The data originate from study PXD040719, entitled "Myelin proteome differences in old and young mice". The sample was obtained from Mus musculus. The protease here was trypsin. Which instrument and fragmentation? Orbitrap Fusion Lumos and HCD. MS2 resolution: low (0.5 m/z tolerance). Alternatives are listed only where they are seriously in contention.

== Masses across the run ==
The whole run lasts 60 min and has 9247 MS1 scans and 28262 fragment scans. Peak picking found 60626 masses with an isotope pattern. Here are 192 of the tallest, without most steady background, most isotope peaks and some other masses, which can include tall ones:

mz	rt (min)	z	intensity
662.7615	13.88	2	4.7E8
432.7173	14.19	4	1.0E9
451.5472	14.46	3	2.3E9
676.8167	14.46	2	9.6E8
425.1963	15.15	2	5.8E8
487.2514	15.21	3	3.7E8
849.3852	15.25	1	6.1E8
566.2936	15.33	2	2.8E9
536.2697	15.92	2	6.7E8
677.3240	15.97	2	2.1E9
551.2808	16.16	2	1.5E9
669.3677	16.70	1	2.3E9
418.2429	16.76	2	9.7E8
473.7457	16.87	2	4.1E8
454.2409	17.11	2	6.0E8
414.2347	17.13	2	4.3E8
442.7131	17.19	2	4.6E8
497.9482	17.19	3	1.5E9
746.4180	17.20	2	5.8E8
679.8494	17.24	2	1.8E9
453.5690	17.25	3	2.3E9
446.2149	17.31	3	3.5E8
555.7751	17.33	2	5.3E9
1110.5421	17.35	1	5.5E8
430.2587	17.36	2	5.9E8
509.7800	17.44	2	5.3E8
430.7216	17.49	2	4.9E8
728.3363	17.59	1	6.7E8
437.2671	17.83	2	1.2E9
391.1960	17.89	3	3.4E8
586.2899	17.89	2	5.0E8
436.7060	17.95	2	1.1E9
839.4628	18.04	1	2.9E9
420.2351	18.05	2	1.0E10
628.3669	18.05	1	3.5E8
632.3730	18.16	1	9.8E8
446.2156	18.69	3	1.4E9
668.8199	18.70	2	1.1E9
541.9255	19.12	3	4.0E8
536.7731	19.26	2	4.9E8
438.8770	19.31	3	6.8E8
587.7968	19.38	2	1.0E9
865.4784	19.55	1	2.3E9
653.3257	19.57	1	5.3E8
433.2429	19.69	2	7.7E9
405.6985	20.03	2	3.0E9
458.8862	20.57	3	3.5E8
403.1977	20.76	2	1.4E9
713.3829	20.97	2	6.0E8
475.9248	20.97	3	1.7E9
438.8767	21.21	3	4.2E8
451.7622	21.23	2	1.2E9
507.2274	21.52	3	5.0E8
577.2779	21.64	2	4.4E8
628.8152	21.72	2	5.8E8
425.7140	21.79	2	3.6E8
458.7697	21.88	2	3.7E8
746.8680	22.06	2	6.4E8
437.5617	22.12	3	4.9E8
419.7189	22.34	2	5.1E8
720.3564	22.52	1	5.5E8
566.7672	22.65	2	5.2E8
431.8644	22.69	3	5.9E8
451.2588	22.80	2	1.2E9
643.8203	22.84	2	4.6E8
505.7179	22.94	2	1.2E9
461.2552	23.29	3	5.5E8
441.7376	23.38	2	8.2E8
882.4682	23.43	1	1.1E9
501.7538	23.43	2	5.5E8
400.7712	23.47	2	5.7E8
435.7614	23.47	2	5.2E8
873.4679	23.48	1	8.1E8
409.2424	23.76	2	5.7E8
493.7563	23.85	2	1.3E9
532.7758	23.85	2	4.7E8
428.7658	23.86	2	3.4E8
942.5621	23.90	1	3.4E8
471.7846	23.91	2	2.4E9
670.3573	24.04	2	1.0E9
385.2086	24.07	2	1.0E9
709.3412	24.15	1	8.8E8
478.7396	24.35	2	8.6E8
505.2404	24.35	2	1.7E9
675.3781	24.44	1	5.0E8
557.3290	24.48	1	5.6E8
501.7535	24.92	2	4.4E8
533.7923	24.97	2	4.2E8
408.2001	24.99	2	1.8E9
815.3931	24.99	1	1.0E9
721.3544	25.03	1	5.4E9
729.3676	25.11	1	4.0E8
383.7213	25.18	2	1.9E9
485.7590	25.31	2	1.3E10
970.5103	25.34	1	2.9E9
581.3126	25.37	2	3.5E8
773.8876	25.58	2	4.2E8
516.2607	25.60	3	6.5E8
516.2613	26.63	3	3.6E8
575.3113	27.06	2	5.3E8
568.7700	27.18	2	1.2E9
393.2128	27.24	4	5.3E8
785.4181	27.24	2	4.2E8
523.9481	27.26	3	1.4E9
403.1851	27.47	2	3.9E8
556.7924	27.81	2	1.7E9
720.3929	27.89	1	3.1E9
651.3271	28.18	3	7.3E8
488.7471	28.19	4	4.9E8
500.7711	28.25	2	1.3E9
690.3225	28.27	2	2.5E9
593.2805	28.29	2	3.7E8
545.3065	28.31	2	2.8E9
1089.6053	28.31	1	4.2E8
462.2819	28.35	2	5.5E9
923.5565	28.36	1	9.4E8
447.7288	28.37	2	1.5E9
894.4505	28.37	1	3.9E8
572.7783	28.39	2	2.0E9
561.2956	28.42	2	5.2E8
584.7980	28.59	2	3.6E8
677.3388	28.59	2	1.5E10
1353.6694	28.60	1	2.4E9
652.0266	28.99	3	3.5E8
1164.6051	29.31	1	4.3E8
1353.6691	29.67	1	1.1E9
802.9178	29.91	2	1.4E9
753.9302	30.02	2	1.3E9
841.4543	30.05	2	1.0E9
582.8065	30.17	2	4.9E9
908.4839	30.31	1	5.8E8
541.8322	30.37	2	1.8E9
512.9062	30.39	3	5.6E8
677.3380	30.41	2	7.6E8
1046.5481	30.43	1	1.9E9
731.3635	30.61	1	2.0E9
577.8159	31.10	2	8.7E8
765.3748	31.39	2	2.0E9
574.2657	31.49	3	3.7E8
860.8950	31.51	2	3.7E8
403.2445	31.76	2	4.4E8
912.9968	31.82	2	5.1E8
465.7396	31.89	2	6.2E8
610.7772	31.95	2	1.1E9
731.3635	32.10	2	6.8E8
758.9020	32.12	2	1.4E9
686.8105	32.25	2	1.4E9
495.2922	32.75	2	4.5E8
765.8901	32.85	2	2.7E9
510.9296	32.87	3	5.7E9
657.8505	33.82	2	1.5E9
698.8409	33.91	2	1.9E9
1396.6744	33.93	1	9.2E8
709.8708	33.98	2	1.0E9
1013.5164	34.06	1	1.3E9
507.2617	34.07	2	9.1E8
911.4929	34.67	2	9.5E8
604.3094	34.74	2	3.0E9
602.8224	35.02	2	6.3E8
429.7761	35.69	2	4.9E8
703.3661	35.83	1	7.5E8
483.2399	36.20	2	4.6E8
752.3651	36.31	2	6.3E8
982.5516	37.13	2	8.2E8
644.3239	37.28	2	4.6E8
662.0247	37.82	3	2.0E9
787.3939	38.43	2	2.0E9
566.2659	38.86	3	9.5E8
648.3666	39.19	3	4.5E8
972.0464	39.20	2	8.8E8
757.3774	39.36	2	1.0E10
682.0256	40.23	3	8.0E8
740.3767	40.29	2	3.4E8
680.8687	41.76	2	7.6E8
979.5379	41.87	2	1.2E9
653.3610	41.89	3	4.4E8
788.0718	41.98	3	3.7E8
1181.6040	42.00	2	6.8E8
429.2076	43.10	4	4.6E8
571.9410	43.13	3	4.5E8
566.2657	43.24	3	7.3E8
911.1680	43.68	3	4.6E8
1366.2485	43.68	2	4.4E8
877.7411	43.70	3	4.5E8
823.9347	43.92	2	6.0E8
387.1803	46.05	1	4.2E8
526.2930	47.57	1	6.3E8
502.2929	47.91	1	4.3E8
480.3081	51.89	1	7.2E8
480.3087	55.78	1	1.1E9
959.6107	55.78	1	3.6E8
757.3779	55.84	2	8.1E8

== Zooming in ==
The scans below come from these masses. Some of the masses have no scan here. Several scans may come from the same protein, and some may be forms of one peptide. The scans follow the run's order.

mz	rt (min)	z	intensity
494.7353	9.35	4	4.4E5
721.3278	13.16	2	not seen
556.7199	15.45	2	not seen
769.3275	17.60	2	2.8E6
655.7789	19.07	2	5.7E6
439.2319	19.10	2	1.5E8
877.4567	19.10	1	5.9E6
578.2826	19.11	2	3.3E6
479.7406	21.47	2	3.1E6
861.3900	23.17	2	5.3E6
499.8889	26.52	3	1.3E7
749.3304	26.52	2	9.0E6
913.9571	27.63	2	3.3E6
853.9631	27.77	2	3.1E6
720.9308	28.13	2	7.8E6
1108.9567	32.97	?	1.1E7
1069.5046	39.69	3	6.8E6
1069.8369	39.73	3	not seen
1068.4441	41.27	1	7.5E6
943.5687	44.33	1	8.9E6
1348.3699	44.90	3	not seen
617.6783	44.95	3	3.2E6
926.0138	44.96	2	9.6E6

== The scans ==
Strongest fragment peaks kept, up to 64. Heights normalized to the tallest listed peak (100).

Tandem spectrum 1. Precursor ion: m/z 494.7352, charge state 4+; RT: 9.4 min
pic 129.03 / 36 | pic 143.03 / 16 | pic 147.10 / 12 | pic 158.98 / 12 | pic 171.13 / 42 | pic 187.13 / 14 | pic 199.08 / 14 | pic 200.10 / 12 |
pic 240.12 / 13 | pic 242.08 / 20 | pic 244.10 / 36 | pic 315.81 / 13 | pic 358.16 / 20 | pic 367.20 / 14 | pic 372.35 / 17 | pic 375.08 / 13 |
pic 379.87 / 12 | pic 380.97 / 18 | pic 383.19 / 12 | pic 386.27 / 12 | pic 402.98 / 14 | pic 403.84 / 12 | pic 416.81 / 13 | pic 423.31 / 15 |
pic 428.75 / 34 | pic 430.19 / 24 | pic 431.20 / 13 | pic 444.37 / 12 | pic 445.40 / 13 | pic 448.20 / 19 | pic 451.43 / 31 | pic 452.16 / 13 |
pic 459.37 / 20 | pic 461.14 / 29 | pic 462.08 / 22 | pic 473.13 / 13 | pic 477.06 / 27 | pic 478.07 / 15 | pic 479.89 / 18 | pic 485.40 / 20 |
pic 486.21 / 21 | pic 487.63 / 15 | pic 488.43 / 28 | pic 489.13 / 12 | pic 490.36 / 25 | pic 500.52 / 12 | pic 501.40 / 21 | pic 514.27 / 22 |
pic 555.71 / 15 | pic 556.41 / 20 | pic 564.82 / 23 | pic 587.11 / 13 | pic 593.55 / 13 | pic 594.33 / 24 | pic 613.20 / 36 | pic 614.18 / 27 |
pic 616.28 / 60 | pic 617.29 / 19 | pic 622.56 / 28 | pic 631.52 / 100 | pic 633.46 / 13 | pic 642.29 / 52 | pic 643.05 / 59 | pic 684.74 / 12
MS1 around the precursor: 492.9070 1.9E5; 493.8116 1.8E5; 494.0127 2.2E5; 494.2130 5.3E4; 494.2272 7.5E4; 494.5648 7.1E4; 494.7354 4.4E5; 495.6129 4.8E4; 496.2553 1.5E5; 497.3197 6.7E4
Peak identities:
147.10  y(1)
244.10  y(2)
372.35  y(3)
616.28  y(5)
514.27  b(4)
379.87  b(6)++
444.37  b(7)++
479.89  b(8)++
631.52  b(11)++
129.03  y(1)-H2O
358.16  a(3) or y(6)++
617.29  y(5) 13C
Best hit: [+43.0058]-REGKEDEASTDVDEKPK
Estimated probability: 0.85
Source protein: Monocarboxylate transporter 1 (Slc16a1, P53986)

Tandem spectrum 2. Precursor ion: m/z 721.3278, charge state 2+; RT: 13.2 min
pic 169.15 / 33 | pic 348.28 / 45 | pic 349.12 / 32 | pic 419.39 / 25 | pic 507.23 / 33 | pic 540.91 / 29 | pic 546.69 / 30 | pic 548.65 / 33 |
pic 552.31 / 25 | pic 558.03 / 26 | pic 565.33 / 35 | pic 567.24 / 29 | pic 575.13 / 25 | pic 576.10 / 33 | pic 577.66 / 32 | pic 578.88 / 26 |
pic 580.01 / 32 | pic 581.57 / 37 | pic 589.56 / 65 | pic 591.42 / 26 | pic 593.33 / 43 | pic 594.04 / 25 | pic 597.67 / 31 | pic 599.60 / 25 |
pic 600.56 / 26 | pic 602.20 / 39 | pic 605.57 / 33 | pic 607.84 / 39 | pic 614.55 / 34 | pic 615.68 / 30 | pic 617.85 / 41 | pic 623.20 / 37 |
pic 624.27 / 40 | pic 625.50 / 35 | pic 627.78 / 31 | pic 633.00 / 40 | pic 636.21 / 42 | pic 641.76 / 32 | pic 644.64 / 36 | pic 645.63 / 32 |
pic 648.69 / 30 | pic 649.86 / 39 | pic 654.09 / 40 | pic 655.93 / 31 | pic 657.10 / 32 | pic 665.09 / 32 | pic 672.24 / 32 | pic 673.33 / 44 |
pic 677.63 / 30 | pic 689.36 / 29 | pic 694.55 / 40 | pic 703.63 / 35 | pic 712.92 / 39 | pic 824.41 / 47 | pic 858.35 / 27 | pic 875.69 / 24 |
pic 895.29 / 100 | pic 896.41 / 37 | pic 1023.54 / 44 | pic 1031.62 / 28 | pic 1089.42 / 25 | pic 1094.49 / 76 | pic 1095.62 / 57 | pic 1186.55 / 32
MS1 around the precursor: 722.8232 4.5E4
Peak identities:
507.23  y(5)
636.21  y(6)
824.41  y(8)
895.29  y(9)
1023.54  y(10)
1094.49  y(11)
665.09  y(13)++
348.28  b(3)
419.39  b(4)
896.41  y(9) 13C
1095.62  y(11) 13C
Best hit: LSM[+15.9949]AQASTEASSDK
Estimated probability: 0.99
Source protein: Protein-arginine deiminase type-2 (Padi2, Q08642)

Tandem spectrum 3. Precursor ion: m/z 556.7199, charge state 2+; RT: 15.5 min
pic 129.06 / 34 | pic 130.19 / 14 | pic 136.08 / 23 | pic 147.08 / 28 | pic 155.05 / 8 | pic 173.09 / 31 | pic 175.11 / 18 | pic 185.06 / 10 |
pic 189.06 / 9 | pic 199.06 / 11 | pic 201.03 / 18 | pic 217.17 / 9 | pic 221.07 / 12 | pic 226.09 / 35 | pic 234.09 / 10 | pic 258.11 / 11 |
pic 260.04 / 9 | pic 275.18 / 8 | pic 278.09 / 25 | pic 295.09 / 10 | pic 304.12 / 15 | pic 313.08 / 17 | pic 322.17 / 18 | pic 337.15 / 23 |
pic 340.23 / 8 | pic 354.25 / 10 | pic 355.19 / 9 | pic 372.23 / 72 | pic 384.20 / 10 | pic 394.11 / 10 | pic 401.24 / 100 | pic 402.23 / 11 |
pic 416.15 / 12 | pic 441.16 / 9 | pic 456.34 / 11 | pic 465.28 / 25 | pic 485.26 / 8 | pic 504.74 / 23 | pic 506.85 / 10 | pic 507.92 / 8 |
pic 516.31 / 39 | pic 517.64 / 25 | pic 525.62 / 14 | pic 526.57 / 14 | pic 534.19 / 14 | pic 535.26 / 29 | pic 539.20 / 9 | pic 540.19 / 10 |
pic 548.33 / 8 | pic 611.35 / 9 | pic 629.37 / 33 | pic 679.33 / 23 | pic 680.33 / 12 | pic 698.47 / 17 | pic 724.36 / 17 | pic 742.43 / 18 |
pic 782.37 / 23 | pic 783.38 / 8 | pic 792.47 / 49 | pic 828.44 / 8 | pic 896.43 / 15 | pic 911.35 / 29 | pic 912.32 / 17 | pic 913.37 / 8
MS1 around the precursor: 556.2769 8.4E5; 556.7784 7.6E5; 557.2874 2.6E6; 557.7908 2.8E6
Peak identities:
175.11  y(1)
304.12  y(2)
401.24  y(3)
516.31  y(4)
679.33  y(5)
340.23  y(5)++
782.37  y(6)
896.43  y(7)
217.17  b(2)
384.20  y(3)-NH3
199.06  b(2)-H2O
313.08  b(3)-H2O
416.15  b(4)-H2O
189.06  a(2)
136.08  imm. Y
402.23  y(3) 13C
680.33  y(5) 13C
783.38  y(6) 13C
Best hit: ESNCYDPER
Estimated probability: 0.99
Source protein: Clathrin heavy chain 1 (Cltc, Q68FD5)

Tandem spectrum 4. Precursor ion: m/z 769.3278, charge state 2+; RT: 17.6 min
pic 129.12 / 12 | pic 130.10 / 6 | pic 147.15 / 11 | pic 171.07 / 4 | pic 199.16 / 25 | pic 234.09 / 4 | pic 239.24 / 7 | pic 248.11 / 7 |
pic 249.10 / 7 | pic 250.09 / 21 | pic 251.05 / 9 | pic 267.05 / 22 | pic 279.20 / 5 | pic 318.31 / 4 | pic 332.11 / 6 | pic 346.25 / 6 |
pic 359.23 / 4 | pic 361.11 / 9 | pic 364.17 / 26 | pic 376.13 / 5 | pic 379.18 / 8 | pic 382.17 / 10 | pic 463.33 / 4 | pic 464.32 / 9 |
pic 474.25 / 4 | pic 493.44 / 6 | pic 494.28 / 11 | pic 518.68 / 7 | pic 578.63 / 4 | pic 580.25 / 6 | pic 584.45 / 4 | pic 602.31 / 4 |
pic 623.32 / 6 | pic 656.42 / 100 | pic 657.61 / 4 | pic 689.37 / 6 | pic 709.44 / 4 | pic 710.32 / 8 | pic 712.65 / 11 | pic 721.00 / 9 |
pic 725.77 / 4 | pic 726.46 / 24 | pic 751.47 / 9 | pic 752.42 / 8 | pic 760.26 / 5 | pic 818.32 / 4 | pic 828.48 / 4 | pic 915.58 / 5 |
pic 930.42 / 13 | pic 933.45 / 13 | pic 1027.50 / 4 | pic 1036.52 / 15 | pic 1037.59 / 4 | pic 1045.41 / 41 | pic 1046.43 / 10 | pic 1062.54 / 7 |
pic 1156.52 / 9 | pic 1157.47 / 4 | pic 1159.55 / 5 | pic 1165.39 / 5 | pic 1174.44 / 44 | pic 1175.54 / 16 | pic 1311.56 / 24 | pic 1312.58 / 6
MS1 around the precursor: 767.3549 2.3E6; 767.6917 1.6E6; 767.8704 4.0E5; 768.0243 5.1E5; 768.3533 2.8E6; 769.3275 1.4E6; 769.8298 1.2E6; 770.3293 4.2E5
Peak identities:
147.15  y(1)
250.09  y(2)
379.18  y(3)
494.28  y(4)
623.32  y(5)
710.32  y(6)
930.42  y(8)
1045.41  y(9)
1174.44  y(10)
1311.56  y(11)
656.42  y(11)++
364.17  b(3)
493.44  b(4)
828.48  b(7)
915.58  b(8)
1159.55  b(10)
129.12  y(1)-H2O
361.11  y(3)-H2O
1156.52  y(10)-H2O
346.25  b(3)-H2O
199.16  a(2)
1046.43  y(9) 13C
1175.54  y(10) 13C
1312.58  y(11) 13C
Best hit: IIHEDGYSEDECK
Estimated probability: 0.99
Source protein: Guanine nucleotide-binding protein G(i) subunit alpha-3 (Gnai3, Q9DC51)

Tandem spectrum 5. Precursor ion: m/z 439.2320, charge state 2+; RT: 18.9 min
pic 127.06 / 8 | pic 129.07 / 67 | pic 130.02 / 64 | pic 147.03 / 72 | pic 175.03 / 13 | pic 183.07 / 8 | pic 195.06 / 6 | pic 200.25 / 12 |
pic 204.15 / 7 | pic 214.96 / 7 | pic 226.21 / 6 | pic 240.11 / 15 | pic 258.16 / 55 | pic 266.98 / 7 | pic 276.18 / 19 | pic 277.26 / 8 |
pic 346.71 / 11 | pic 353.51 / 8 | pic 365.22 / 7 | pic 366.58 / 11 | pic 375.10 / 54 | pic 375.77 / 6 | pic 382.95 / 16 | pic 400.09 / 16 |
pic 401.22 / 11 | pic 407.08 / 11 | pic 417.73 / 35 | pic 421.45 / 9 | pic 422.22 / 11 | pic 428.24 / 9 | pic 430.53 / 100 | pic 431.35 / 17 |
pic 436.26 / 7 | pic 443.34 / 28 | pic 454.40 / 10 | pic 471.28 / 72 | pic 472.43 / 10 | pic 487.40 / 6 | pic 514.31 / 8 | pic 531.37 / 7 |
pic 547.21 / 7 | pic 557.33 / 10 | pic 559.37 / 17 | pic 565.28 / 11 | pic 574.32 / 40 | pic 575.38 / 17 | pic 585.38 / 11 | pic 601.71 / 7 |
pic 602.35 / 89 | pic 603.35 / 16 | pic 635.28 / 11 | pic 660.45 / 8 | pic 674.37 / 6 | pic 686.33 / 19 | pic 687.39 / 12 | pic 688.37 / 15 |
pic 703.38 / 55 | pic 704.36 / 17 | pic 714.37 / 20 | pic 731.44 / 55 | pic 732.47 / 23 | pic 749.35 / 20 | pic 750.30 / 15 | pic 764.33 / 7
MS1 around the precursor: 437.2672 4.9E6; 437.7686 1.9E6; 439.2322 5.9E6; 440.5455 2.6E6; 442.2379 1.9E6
Peak identities:
147.03  y(1)
531.37  y(4)
602.35  y(5)
749.35  y(6)
375.10  y(6)++
731.44  b(6)
129.07  y(1)-H2O
514.31  y(4)-NH3
258.16  b(2)-H2O
428.24  b(4)-H2O
714.37  b(6)-NH3
276.18  y(2) or b(2)
585.38  b(5)-NH3 or y(5)-NH3
430.53  p-H2O++
603.35  y(5) 13C
732.47  b(6) 13C
Best hit: QM[+15.9949]AVREK
Estimated probability: 0.95
Source protein: Histidine--tRNA ligase, cytoplasmic (Hars1, Q61035)

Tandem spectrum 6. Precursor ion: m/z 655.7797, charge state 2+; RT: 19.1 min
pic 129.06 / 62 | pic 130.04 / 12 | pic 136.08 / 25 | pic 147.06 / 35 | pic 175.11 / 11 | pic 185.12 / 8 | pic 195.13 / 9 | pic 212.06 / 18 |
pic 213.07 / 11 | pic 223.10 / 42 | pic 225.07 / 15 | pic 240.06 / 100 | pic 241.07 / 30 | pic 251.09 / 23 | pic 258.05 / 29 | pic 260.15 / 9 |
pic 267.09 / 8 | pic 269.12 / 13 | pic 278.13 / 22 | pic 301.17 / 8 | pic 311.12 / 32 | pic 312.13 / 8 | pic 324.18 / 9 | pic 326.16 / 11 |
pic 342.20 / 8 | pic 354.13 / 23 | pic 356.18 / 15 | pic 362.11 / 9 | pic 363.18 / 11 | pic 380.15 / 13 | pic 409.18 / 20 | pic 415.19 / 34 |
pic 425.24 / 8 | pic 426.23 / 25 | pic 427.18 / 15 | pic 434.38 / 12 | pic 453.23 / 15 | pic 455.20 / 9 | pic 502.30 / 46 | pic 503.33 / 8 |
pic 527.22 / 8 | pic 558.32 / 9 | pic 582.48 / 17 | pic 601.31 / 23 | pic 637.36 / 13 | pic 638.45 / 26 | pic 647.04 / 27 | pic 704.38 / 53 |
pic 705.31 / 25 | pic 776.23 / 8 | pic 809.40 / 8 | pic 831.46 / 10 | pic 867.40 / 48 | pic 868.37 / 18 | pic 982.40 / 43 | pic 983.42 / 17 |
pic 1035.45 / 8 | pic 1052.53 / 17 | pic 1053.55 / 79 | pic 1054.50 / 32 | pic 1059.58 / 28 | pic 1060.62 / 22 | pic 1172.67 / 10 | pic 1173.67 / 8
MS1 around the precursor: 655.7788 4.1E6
Peak identities:
147.06  y(1)
278.13  y(2)
415.19  y(3)
502.30  y(4)
601.31  y(5)
704.38  y(6)
867.40  y(7)
434.38  y(7)++
982.40  y(8)
1053.55  y(9)
527.22  y(9)++
258.05  b(2)
809.40  b(7)
129.06  y(1)-H2O
260.15  y(2)-H2O
1035.45  y(9)-H2O
240.06  b(2)-H2O
311.12  b(3)-H2O
426.23  b(4)-H2O
301.17  a(3)
647.04  p-H2O++
136.08  imm. Y
503.33  y(4) 13C
705.31  y(6) 13C
868.37  y(7) 13C
983.42  y(8) 13C
1054.50  y(9) 13C
Best hit: EQADYCVSHMK
Estimated probability: 0.99
Source protein: Spectrin alpha chain, non-erythrocytic 1 (Sptan1, P16546)

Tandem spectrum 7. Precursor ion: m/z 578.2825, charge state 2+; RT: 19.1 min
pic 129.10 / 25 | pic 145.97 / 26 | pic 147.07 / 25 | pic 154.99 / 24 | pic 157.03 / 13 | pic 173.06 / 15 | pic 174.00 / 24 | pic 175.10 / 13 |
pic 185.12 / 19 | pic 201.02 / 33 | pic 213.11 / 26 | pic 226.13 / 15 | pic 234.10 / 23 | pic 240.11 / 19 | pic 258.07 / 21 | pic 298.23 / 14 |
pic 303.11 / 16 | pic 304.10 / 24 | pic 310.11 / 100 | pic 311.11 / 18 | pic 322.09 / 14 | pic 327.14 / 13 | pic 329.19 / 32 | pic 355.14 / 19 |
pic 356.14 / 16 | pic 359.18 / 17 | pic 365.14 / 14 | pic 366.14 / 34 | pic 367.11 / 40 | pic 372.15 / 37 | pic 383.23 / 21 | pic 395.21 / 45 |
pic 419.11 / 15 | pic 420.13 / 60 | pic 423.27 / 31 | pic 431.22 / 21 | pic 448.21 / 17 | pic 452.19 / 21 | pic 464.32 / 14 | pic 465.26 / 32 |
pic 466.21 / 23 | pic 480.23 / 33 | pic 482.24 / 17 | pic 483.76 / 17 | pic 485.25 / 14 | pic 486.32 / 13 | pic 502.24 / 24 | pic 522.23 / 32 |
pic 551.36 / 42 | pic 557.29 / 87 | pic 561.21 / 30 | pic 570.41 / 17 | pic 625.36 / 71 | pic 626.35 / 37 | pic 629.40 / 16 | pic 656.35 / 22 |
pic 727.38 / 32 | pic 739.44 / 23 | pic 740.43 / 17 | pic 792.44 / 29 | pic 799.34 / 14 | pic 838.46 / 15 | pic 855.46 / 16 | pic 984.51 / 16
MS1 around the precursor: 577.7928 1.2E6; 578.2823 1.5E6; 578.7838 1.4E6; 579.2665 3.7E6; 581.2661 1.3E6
Peak identities:
329.19  y(3)
625.36  y(6)
739.44  y(7)
201.02  b(2)
304.10  b(3)
157.03  y(1)-H2O
173.06  a(2)
626.35  y(6) 13C
Best hit: AECLNPAQPGR
Estimated probability: 0.90
Source protein: Nidogen-1 (Nid1, P10493)

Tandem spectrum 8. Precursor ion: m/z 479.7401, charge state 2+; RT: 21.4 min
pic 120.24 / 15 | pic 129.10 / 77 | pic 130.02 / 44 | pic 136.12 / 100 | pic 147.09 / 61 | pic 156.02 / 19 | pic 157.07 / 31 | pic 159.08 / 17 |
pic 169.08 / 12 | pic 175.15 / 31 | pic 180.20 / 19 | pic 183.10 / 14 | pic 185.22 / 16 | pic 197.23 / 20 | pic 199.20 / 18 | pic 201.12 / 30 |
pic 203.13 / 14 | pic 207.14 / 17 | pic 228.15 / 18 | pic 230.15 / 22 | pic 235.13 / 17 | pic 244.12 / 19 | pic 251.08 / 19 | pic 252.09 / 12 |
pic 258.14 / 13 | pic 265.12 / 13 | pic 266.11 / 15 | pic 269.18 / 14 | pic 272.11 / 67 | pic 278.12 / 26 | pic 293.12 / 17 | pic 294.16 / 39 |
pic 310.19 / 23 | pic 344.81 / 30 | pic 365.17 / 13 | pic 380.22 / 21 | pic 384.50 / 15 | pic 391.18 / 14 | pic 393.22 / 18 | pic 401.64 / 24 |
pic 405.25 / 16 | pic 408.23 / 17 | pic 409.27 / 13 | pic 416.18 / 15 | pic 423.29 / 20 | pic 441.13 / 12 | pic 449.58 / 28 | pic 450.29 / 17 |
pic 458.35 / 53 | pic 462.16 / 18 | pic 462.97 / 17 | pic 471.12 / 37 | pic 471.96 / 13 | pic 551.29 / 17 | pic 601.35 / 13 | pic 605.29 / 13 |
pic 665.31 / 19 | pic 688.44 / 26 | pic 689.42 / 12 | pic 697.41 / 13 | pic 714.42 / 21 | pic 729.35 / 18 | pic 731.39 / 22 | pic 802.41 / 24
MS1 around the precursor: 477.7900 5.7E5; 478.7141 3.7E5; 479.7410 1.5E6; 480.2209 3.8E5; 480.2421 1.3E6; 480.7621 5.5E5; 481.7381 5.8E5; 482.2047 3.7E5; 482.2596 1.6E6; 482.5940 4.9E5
Peak identities:
147.09  y(1)
294.16  y(2)
423.29  y(3)
551.29  y(4)
688.44  y(5)
344.81  y(5)++
802.41  y(6)
157.07  b(1)
408.23  b(3)
665.31  b(5)
405.25  y(3)-H2O
391.18  b(3)-NH3
129.10  a(1)
380.22  a(3)
471.12  p-H2O++
689.42  y(5) 13C
Best hit: [+43.0058]-LNHQEFK
Estimated probability: 0.90
Source protein: Spectrin alpha chain, non-erythrocytic 1 (Sptan1, P16546)

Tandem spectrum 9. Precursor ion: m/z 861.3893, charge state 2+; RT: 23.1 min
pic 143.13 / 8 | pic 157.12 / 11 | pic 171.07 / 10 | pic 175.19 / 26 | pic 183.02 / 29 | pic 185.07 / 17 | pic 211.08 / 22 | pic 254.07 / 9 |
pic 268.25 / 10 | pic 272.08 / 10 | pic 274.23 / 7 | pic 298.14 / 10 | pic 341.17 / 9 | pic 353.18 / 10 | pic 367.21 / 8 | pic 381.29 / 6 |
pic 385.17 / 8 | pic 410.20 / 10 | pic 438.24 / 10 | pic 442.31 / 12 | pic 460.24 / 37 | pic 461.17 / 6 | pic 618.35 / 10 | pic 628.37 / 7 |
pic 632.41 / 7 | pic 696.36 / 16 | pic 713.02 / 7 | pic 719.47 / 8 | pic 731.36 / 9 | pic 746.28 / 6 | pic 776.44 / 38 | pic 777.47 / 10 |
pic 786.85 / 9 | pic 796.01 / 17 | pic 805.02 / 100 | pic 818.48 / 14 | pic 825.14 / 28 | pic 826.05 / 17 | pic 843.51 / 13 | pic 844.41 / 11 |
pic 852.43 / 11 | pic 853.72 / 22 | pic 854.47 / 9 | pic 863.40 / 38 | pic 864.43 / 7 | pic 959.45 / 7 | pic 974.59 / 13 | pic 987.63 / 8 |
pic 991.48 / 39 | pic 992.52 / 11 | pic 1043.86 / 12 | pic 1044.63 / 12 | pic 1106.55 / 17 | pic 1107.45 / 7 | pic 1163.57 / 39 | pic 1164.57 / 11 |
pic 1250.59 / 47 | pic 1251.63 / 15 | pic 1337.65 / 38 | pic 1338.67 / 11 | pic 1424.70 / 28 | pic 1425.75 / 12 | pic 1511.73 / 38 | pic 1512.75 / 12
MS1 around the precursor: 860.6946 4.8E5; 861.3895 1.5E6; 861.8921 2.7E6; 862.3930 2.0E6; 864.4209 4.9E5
Peak identities:
175.19  y(1)
274.23  y(2)
460.24  y(3)
632.41  y(5)
719.47  y(6)
776.44  y(7)
863.40  y(8)
991.48  y(9)
1106.55  y(10)
1163.57  y(11)
1250.59  y(12)
1337.65  y(13)
1424.70  y(14)
713.02  y(14)++
1511.73  y(15)
805.02  y(16)++
211.08  b(2)
298.14  b(3)
385.17  b(4)
731.36  b(8)
157.12  y(1)-H2O
442.31  y(3)-H2O
796.01  y(16)-H2O++
367.21  b(4)-H2O
852.43  p-H2O++
461.17  y(3) 13C
777.47  y(7) 13C
864.43  y(8) 13C
992.52  y(9) 13C
1107.45  y(10) 13C
1164.57  y(11) 13C
1251.63  y(12) 13C
1338.67  y(13) 13C
1425.75  y(14) 13C
1512.75  y(15) 13C
Best hit: LPSSSSGDQSGSGDWVR
Estimated probability: 0.99
Source protein: Beta-sarcoglycan (Sgcb, P82349)

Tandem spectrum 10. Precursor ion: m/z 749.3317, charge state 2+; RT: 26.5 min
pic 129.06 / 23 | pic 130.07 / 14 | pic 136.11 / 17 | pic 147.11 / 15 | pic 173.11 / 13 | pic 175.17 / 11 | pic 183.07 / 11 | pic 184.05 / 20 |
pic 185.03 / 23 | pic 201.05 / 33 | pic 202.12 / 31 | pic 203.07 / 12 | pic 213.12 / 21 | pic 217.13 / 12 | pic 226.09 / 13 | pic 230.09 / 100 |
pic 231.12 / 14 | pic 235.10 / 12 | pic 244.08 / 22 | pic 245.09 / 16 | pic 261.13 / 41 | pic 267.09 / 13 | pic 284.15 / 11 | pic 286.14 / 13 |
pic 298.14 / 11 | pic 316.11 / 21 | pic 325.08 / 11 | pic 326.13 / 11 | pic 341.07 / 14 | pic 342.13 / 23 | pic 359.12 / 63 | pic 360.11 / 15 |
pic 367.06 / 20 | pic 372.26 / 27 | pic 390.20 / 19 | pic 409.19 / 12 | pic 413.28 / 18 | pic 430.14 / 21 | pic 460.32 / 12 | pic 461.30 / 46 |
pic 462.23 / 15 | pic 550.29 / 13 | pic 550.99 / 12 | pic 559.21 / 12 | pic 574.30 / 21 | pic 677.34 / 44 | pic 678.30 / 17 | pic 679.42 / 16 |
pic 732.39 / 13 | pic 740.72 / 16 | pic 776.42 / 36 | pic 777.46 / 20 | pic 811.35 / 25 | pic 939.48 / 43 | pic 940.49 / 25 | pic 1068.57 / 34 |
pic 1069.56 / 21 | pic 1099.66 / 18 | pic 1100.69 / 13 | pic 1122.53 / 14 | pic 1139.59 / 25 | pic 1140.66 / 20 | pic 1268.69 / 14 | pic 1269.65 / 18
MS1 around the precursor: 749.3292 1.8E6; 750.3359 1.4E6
Peak identities:
147.11  y(1)
261.13  y(2)
390.20  y(3)
461.30  y(4)
574.30  y(5)
677.34  y(6)
776.42  y(7)
939.48  y(8)
1068.57  y(9)
1139.59  y(10)
1268.69  y(11)
230.09  b(2)
359.12  b(3)
430.14  b(4)
559.21  b(5)
129.06  y(1)-H2O
1122.53  y(10)-NH3
213.12  b(2)-NH3
341.07  b(3)-H2O
342.13  b(3)-NH3
136.11  imm. Y
360.11  b(3) 13C
462.23  y(4) 13C
678.30  y(6) 13C
777.46  y(7) 13C
940.49  y(8) 13C
1069.56  y(9) 13C
1140.66  y(10) 13C
Best hit: NDEAEYVCIAENK
Estimated probability: 0.99
Source protein: Neural cell adhesion molecule 1 (Ncam1, P13595)

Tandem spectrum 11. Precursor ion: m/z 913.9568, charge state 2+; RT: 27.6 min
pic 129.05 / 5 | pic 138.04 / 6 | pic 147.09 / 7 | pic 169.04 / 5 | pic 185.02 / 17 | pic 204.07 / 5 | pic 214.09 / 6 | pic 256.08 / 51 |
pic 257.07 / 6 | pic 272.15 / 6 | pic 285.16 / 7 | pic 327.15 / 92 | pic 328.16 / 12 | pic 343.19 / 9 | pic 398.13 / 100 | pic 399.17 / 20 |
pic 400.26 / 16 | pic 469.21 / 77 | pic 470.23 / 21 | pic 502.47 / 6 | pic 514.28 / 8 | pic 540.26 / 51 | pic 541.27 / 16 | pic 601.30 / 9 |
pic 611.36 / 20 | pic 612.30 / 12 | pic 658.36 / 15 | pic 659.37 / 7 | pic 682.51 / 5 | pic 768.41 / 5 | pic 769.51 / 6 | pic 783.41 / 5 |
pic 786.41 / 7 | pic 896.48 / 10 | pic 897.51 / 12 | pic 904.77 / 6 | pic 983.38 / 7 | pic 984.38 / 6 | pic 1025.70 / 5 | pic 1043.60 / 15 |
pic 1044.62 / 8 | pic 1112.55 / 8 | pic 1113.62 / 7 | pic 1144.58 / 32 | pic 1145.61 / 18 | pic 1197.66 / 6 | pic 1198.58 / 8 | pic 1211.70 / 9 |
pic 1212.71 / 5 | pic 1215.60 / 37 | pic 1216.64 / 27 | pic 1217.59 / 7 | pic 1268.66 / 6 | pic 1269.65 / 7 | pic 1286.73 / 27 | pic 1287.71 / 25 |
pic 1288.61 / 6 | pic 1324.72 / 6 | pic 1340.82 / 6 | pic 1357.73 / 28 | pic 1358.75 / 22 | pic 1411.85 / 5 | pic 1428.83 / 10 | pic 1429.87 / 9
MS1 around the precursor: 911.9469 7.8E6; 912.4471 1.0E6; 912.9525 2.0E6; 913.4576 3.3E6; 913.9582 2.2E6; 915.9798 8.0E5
Peak identities:
147.09  y(1)
343.19  y(3)
400.26  y(4)
514.28  y(5)
601.30  y(6)
658.36  y(7)
786.41  y(8)
1043.60  y(10)
1144.58  y(11)
1215.60  y(12)
1286.73  y(13)
1357.73  y(14)
1428.83  y(15)
328.16  b(4)
399.17  b(5)
470.23  b(6)
541.27  b(7)
612.30  b(8)
129.05  y(1)-H2O
768.41  y(8)-H2O
769.51  y(8)-NH3
896.48  y(9)-H2O
897.51  y(9)-NH3
1197.66  y(12)-H2O
1268.66  y(13)-H2O
1269.65  y(13)-NH3
169.04  b(2)-NH3
1198.58  y(12)-NH3 or a(14)
659.37  y(7) 13C
1044.62  y(10) 13C
1145.61  y(11) 13C
1216.64  y(12) 13C
1287.71  y(13) 13C
1358.75  y(14) 13C
1429.87  y(15) 13C
Best hit: [+43.0058]-AAAAAAAAATEQQGSNGPVK
Estimated probability: 0.80
Source protein: Beta-sarcoglycan (Sgcb, P82349), if the peptide is right

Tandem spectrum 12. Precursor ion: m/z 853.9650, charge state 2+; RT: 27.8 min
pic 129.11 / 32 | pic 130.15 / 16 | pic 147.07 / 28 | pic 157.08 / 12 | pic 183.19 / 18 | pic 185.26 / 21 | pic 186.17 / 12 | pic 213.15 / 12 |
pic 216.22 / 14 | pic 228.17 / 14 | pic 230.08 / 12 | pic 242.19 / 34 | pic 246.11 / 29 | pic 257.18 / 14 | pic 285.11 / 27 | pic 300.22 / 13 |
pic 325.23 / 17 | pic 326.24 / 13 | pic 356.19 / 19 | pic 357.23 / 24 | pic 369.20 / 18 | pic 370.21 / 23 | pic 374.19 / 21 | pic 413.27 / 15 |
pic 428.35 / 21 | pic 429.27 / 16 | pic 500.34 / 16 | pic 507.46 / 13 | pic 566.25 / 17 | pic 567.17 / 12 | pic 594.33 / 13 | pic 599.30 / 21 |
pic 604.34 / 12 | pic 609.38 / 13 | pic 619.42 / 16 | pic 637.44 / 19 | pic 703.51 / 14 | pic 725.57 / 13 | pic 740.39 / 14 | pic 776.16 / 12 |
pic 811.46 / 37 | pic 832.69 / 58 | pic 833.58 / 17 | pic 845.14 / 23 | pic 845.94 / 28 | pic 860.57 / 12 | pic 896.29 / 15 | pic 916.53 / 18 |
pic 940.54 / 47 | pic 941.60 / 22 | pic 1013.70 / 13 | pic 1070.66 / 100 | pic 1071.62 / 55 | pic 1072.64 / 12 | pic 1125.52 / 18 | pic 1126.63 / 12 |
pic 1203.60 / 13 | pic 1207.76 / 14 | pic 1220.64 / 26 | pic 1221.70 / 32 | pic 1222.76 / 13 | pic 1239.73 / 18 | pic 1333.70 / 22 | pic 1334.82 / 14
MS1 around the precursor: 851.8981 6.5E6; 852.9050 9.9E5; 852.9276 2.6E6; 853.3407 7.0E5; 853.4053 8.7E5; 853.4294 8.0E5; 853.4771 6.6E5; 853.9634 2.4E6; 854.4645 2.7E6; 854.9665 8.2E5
Peak identities:
147.07  y(1)
246.11  y(2)
374.19  y(3)
860.57  y(8)
1070.66  y(10)
1207.76  y(11)
604.34  y(11)++
776.16  y(14)++
157.08  b(1)
285.11  b(2)
413.27  b(3)
500.34  b(4)
637.44  b(5)
1220.64  b(11)
1333.70  b(12)
228.17  y(2)-H2O
356.19  y(3)-H2O
357.23  y(3)-NH3
916.53  b(8)-H2O
1203.60  b(11)-NH3
129.11  a(1)
257.18  a(2)
609.38  a(5)
845.14  p-H2O++
1071.62  y(10) 13C
1334.82  b(12) 13C
Best hit: [+43.0058]-LQQSHPLSASQIQVK
Estimated probability: 0.90
Source protein: Spectrin alpha chain, non-erythrocytic 1 (Sptan1, P16546)

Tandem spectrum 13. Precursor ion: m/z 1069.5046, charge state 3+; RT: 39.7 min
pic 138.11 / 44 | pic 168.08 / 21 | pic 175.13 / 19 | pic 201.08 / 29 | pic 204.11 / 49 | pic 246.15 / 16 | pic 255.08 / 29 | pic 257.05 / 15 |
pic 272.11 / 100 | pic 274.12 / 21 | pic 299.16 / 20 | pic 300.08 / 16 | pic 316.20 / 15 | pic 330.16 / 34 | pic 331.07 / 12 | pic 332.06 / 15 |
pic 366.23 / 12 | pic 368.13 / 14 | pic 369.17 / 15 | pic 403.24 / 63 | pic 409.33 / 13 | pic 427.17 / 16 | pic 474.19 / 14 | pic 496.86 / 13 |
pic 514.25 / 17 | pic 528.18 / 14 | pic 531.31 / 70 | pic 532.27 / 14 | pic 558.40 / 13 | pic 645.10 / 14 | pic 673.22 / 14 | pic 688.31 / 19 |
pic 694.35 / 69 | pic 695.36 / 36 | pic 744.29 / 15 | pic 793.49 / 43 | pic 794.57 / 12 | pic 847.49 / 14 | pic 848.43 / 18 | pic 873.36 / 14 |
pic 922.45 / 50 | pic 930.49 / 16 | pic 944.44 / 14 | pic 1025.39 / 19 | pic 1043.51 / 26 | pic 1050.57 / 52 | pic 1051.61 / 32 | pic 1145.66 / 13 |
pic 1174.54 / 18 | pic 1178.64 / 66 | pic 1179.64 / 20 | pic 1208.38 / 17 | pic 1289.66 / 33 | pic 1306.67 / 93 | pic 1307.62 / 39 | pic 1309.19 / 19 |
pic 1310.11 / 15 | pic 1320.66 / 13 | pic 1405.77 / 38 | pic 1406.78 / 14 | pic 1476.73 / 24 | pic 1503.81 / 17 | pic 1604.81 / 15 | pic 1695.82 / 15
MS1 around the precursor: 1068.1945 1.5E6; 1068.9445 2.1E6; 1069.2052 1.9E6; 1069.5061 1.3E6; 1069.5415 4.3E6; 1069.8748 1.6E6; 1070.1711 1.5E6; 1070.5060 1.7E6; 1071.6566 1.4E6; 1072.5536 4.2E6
Peak identities:
175.13  y(1)
272.11  y(2)
403.24  y(3)
474.19  y(4)
531.31  y(5)
694.35  y(6)
793.49  y(7)
922.45  y(8)
1050.57  y(9)
1178.64  y(10)
1306.67  y(11)
1405.77  y(12)
1476.73  y(13)
1604.81  y(14)
528.18  b(5)
744.29  b(7)
873.36  b(8)
930.49  b(9)
1043.51  b(10)
1174.54  b(11)
1503.81  b(14)
255.08  y(2)-NH3
514.25  y(5)-NH3
1289.66  y(11)-NH3
532.27  y(5) 13C
695.36  y(6) 13C
794.57  y(7) 13C
1051.61  y(9) 13C
1179.64  y(10) 13C
1307.62  y(11) 13C
1406.78  y(12) 13C
Best hit: VAEDLESEGLMAEEVQAVQQQEVYGAMPR
Estimated probability: 0.99
Source protein: Spectrin alpha chain, non-erythrocytic 1 (Sptan1, P16546)

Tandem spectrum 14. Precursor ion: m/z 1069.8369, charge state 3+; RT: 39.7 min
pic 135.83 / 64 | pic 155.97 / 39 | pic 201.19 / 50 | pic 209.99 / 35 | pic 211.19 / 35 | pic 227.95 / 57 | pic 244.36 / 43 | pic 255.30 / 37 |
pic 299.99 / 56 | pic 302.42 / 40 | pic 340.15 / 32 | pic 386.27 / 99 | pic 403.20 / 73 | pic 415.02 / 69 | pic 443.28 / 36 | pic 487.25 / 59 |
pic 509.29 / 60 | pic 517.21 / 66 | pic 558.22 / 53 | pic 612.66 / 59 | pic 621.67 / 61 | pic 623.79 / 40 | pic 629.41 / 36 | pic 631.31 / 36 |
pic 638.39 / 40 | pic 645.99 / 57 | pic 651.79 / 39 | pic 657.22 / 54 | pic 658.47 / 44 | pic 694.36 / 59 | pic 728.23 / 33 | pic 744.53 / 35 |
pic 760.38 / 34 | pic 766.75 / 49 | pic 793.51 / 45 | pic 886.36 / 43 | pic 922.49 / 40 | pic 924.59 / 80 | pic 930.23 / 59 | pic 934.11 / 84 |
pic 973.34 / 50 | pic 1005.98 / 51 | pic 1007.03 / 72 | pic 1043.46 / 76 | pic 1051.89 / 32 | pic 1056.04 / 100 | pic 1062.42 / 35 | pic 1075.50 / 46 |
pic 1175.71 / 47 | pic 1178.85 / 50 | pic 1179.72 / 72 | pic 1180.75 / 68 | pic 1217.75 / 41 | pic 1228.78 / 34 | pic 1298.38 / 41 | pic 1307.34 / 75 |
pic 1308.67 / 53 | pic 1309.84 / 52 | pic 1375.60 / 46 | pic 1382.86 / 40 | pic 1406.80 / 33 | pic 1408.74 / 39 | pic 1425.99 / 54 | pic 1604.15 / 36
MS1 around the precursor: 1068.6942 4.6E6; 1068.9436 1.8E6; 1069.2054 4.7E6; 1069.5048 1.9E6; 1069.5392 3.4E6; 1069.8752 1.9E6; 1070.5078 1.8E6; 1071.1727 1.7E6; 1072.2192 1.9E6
Against scan 13, this peptide measures about 1.00 Da heavier. Recurring here: that scan's b(9), b(10), y(3), y(6), y(7) and y(8).
Peak identities:
403.20  y(3)
694.36  y(6)
793.51  y(7)
922.49  y(8)
1179.72  y(10)
1307.34  y(11)
1406.80  y(12)
299.99  b(3)
415.02  b(4)
657.22  b(6)
930.23  b(9)
1043.46  b(10)
135.83  imm. Y
Best hit: VAEDLESEGLMAEEVQAVQQQ[+0.9840]EVYGAMPR
Estimated probability: 0.65
Could also be: VAEDLESEGLMAEEVQAVQQ[+0.9840]QEVYGAMPR 0.15; VAEDLESEGLMAEEVQAVQQQEVYGAMPR as its M+1 isotope 0.10; VAEDLESEGLMAEEVQAVQ[+0.9840]QQEVYGAMPR 0.10
Source protein: Spectrin alpha chain, non-erythrocytic 1 (Sptan1, P16546)

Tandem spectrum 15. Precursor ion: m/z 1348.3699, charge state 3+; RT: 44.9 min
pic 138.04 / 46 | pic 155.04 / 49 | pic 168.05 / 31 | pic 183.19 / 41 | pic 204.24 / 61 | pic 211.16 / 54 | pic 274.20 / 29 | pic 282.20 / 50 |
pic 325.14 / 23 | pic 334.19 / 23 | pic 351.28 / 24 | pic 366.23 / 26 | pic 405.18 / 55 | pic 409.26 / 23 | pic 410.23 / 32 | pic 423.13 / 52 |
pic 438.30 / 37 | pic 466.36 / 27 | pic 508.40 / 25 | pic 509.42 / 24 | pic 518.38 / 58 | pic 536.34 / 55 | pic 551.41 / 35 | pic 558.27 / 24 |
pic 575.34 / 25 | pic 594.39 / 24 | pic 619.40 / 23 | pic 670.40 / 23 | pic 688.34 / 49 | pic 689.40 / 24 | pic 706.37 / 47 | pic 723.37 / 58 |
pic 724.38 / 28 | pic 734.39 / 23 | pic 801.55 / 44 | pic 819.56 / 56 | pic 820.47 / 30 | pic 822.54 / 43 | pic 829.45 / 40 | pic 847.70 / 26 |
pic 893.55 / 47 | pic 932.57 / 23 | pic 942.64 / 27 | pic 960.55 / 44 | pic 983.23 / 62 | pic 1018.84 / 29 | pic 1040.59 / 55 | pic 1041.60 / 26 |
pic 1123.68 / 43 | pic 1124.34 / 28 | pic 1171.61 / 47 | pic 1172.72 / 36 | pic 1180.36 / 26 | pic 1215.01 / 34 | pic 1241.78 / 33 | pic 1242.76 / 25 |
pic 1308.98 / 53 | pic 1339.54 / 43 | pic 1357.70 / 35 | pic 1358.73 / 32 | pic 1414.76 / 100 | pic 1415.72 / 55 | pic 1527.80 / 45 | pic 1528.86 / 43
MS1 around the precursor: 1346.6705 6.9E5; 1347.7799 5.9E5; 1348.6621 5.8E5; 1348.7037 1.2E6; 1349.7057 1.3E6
Peak identities:
351.28  y(3)
466.36  y(4)
594.39  y(5)
723.37  y(6)
822.54  y(7)
893.55  y(8)
1040.59  y(9)
1171.61  y(10)
1357.70  y(11)
1414.76  y(12)
1527.80  y(13)
983.23  y(18)++
1018.84  y(19)++
1123.68  y(21)++
1180.36  y(22)++
423.13  b(4)
536.34  b(5)
508.40  a(5)
334.19  b(3)-H2O or y(3)-NH3
706.37  b(7)-H2O or y(6)-NH3
1041.60  y(9) 13C
1172.72  y(10) 13C
1358.73  y(11) 13C
1415.72  y(12) 13C
1528.86  y(13) 13C
Best hit: SYTAISTIPETVGYSLLPLAPIGGIIGWMFAVEQDGFK as its M+1 isotope
Estimated probability: 0.99
Source protein: Nidogen-1 (Nid1, P10493)

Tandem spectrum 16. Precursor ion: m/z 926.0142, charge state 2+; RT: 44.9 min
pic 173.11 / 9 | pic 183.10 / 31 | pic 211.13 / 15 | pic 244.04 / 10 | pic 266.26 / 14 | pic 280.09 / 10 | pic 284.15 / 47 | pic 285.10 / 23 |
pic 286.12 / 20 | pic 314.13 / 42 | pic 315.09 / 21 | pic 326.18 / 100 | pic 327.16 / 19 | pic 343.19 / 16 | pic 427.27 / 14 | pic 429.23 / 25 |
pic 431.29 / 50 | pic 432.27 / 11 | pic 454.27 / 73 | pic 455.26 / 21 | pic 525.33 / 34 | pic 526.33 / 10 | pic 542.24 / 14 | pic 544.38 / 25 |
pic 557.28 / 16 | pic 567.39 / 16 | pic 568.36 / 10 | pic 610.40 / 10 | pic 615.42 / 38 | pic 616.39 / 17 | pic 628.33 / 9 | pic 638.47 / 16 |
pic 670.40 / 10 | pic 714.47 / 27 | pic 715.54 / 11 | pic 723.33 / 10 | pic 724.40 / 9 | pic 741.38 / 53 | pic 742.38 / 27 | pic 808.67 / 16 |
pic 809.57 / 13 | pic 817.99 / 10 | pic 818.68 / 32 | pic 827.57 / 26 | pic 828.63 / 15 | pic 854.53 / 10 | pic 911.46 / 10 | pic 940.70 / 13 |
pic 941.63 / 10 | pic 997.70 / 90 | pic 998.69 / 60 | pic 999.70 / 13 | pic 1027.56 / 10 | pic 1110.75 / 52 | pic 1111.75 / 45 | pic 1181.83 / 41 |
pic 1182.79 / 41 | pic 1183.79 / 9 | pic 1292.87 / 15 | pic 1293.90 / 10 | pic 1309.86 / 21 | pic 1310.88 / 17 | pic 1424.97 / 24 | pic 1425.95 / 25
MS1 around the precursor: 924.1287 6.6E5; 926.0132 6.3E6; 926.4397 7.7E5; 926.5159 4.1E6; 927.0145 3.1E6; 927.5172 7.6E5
Peak identities:
284.15  y(2)
431.29  y(3)
544.38  y(4)
615.42  y(5)
714.47  y(6)
827.57  y(7)
940.70  y(8)
997.70  y(9)
1110.75  y(10)
1181.83  y(11)
1309.86  y(12)
1424.97  y(13)
817.99  y(15)++
314.13  b(3)
427.27  b(4)
542.24  b(5)
670.40  b(6)
741.38  b(7)
854.53  b(8)
911.46  b(9)
266.26  y(2)-H2O
1292.87  y(12)-NH3
723.33  b(7)-H2O
432.27  y(3) 13C
616.39  y(5) 13C
715.54  y(6) 13C
742.38  b(7) 13C
828.63  y(7) 13C
941.63  y(8) 13C
998.69  y(9) 13C
1111.75  y(10) 13C
1293.90  y(12)-NH3 13C
1310.88  y(12) 13C
1425.95  y(13) 13C
Best hit: [+42.0106]-ACPLDQAIGLLVAIFHK
Estimated probability: 0.99
Source protein: Protein S100-A6 (S100a6, P14069)

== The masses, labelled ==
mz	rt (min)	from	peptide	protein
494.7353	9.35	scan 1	[+43.0058]-REGKEDEASTDVDEKPK	Slc16a1
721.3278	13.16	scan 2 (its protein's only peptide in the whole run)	LSM[+15.9949]AQASTEASSDK	Padi2 (rests on one peptide)
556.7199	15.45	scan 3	ESNCYDPER	Cltc
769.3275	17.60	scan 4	IIHEDGYSEDECK	Gnai3
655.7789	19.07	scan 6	EQADYCVSHMK	Sptan1
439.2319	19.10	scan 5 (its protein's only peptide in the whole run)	QM[+15.9949]AVREK	Hars1 (rests on one peptide)
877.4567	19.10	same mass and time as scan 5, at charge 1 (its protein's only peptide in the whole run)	QM[+15.9949]AVREK	Hars1 (rests on one peptide)
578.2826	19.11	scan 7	AECLNPAQPGR	Nid1
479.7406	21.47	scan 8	[+43.0058]-LNHQEFK	Sptan1
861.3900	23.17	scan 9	LPSSSSGDQSGSGDWVR	Sgcb
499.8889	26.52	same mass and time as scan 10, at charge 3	NDEAEYVCIAENK	Ncam1
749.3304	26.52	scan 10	NDEAEYVCIAENK	Ncam1
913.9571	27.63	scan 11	[+43.0058]-AAAAAAAAATEQQGSNGPVK (uncertain)	Sgcb, if the peptide is right
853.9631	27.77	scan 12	[+43.0058]-LQQSHPLSASQIQVK	Sptan1
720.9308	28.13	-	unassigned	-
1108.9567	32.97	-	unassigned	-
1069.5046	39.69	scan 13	VAEDLESEGLMAEEVQAVQQQEVYGAMPR	Sptan1
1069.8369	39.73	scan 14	VAEDLESEGLMAEEVQAVQQQ[+0.9840]EVYGAMPR (modification uncertain)	Sptan1
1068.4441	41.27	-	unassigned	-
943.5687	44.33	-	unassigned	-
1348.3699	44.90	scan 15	SYTAISTIPETVGYSLLPLAPIGGIIGWMFAVEQDGFK as its M+1 isotope	Nid1
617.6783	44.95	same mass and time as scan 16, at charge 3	[+42.0106]-ACPLDQAIGLLVAIFHK	S100a6
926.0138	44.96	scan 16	[+42.0106]-ACPLDQAIGLLVAIFHK	S100a6

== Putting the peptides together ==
- Scans 6, 8, 12, 13 and 14: 4 peptides of Spectrin alpha chain, non-erythrocytic 1 (Sptan1, P16546). These scans cover residues 321-335, 1153-1181, 2343-2349 and 2436-2446 of its 2472 residues.
- Scans 7 and 15: 2 peptides of Nidogen-1 (Nid1, P10493). These scans cover residues 467-504 and 1131-1141 of its 1245 residues.